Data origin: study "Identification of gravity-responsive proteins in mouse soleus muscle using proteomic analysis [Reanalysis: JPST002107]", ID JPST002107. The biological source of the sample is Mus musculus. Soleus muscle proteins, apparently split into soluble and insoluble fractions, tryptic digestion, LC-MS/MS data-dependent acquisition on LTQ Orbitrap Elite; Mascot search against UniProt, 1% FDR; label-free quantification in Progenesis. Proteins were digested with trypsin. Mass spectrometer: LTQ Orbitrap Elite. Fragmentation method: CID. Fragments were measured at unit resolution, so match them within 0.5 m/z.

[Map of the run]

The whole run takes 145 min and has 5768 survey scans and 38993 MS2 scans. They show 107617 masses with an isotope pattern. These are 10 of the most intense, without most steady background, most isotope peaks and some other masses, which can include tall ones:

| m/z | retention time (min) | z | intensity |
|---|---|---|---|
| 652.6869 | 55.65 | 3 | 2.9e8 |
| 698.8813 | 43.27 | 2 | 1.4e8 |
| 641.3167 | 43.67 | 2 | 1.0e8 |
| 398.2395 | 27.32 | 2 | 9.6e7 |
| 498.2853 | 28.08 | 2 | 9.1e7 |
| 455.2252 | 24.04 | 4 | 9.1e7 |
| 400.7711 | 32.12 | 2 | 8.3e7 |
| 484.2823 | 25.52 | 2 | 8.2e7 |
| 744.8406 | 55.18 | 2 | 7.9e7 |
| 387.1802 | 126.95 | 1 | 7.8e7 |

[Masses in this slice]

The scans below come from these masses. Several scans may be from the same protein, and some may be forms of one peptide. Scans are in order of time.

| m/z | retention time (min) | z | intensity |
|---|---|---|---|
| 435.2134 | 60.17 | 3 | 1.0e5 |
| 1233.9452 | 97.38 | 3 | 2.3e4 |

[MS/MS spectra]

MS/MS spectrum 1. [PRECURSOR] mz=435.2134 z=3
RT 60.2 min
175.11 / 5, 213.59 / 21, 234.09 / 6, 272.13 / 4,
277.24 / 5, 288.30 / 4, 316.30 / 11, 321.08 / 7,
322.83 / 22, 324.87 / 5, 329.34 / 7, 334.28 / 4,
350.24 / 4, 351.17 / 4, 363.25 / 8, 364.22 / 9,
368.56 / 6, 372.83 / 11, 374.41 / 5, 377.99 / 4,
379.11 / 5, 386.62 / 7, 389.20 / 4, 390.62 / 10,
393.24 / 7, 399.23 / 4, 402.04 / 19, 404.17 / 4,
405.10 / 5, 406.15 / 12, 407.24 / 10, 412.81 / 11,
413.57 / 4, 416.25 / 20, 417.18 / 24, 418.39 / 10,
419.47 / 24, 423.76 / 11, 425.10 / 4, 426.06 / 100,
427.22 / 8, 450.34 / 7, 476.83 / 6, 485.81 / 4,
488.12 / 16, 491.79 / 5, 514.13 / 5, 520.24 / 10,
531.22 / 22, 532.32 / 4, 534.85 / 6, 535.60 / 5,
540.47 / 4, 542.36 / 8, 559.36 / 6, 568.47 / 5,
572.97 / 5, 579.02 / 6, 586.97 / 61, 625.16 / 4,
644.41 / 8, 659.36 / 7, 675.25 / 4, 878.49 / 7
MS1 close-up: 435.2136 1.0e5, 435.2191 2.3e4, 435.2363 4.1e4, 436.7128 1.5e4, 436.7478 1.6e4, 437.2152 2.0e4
Proposed peptide: MGYHFELPGPR
Est. probability: 0.99
From: Leiomodin-3 (Lmod3, E9QA62)
Labelled peaks:
175.11 / 5 (y1+), 213.59 / 21 (y4++), 234.09 / 6 (n/a), 272.13 / 4 (y2+),
277.24 / 5 (n/a), 288.30 / 4 (n/a), 316.30 / 11 (n/a), 321.08 / 7 (n/a),
322.83 / 22 (n/a), 324.87 / 5 (n/a), 329.34 / 7 (y3+), 334.28 / 4 (n/a),
350.24 / 4 (n/a), 351.17 / 4 (n/a), 363.25 / 8 (n/a), 364.22 / 9 (n/a),
368.56 / 6 (n/a), 372.83 / 11 (y9+++), 374.41 / 5 (n/a), 377.99 / 4 (n/a),
379.11 / 5 (n/a), 386.62 / 7 (n/a), 389.20 / 4 (n/a), 390.62 / 10 (n/a),
393.24 / 7 (n/a), 399.23 / 4 (n/a), 402.04 / 19 (n/a), 404.17 / 4 (n/a),
405.10 / 5 (n/a), 406.15 / 12 (n/a), 407.24 / 10 (n/a), 412.81 / 11 (n/a),
413.57 / 4 (n/a), 416.25 / 20 (n/a), 417.18 / 24 (n/a), 418.39 / 10 (n/a),
419.47 / 24 (n/a), 423.76 / 11 (n/a), 425.10 / 4 (n/a), 426.06 / 100 (y4+),
427.22 / 8 (y4+ iso1), 450.34 / 7 (n/a), 476.83 / 6 (y8++), 485.81 / 4 (n/a),
488.12 / 16 (b8++), 491.79 / 5 (n/a), 514.13 / 5 (n/a), 520.24 / 10 (n/a),
531.22 / 22 (n/a), 532.32 / 4 (n/a), 534.85 / 6 (n/a), 535.60 / 5 (n/a),
540.47 / 4 (n/a), 542.36 / 8 (n/a), 559.36 / 6 (n/a), 568.47 / 5 (n/a),
572.97 / 5 (n/a), 579.02 / 6 (n/a), 586.97 / 61 (y10++), 625.16 / 4 (n/a),
644.41 / 8 (n/a), 659.36 / 7 (n/a), 675.25 / 4 (n/a), 878.49 / 7 (b7+)

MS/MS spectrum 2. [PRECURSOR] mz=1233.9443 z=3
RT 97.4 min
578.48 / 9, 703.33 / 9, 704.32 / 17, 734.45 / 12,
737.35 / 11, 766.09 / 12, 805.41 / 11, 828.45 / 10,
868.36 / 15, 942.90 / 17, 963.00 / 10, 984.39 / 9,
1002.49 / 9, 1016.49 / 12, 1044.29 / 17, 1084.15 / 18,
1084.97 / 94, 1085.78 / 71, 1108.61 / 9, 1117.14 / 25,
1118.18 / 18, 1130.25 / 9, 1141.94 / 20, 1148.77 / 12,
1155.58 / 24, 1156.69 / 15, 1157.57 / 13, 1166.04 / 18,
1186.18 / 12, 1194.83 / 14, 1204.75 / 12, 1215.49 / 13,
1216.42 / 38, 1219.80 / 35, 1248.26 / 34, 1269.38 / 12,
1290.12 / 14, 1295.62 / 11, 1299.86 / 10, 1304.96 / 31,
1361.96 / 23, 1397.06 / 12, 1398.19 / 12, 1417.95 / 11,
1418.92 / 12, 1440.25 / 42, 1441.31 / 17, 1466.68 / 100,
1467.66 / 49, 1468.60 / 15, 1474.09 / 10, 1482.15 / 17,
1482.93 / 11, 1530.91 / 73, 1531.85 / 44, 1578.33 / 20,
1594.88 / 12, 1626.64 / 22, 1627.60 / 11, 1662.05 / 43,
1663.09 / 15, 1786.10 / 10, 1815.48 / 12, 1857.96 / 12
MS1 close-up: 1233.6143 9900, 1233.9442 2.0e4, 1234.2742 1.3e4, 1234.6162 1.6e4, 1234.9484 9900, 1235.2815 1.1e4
Proposed peptide: FTQAGSEVSALLGRIPSAVGYQPTLATDMGTM(+15.99)QER selected as M+1
Est. probability: 0.85
Other contenders: anything else - 0.15
From: ATP synthase F(1) complex catalytic subunit beta, mitochondrial (Atp5f1b, P56480)
Labelled peaks:
578.48 / 9 (y10++), 703.33 / 9 (b7-H2O+), 704.32 / 17 (b7-NH3+), 734.45 / 12 (n/a),
737.35 / 11 (y6+), 766.09 / 12 (b15++), 805.41 / 11 (n/a), 828.45 / 10 (n/a),
868.36 / 15 (y7+), 942.90 / 17 (n/a), 963.00 / 10 (n/a), 984.39 / 9 (n/a),
1002.49 / 9 (n/a), 1016.49 / 12 (n/a), 1044.29 / 17 (b21-H2O++), 1084.15 / 18 (n/a),
1084.97 / 94 (y20++ or y31+++), 1085.78 / 71 (n/a), 1108.61 / 9 (n/a), 1117.14 / 25 (b22++),
1118.18 / 18 (n/a), 1130.25 / 9 (n/a), 1141.94 / 20 (y21++), 1148.77 / 12 (n/a),
1155.58 / 24 (y10+), 1156.69 / 15 (y10+ iso1), 1157.57 / 13 (n/a), 1166.04 / 18 (b23++),
1186.18 / 12 (n/a), 1194.83 / 14 (n/a), 1204.75 / 12 (b12+), 1215.49 / 13 (n/a),
1216.42 / 38 (b24++), 1219.80 / 35 (y22++), 1248.26 / 34 (y23++), 1269.38 / 12 (n/a),
1290.12 / 14 (n/a), 1295.62 / 11 (n/a), 1299.86 / 10 (n/a), 1304.96 / 31 (y24++),
1361.96 / 23 (n/a), 1397.06 / 12 (y26++), 1398.19 / 12 (n/a), 1417.95 / 11 (b14+),
1418.92 / 12 (b14+ iso1), 1440.25 / 42 (y27++), 1441.31 / 17 (n/a), 1466.68 / 100 (y13+),
1467.66 / 49 (y13+ iso1), 1468.60 / 15 (n/a), 1474.09 / 10 (n/a), 1482.15 / 17 (b29++),
1482.93 / 11 (n/a), 1530.91 / 73 (b15+), 1531.85 / 44 (b15+ iso1), 1578.33 / 20 (n/a),
1594.88 / 12 (y14+), 1626.64 / 22 (y31++), 1627.60 / 11 (n/a), 1662.05 / 43 (y32++),
1663.09 / 15 (n/a), 1786.10 / 10 (b18+), 1815.48 / 12 (n/a), 1857.96 / 12 (n/a)

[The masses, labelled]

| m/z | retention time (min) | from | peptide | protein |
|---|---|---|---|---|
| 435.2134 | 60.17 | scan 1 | MGYHFELPGPR | Lmod3 |
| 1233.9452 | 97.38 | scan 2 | FTQAGSEVSALLGRIPSAVGYQPTLATDMGTM(+15.99)QER selected as M+1 | Atp5f1b |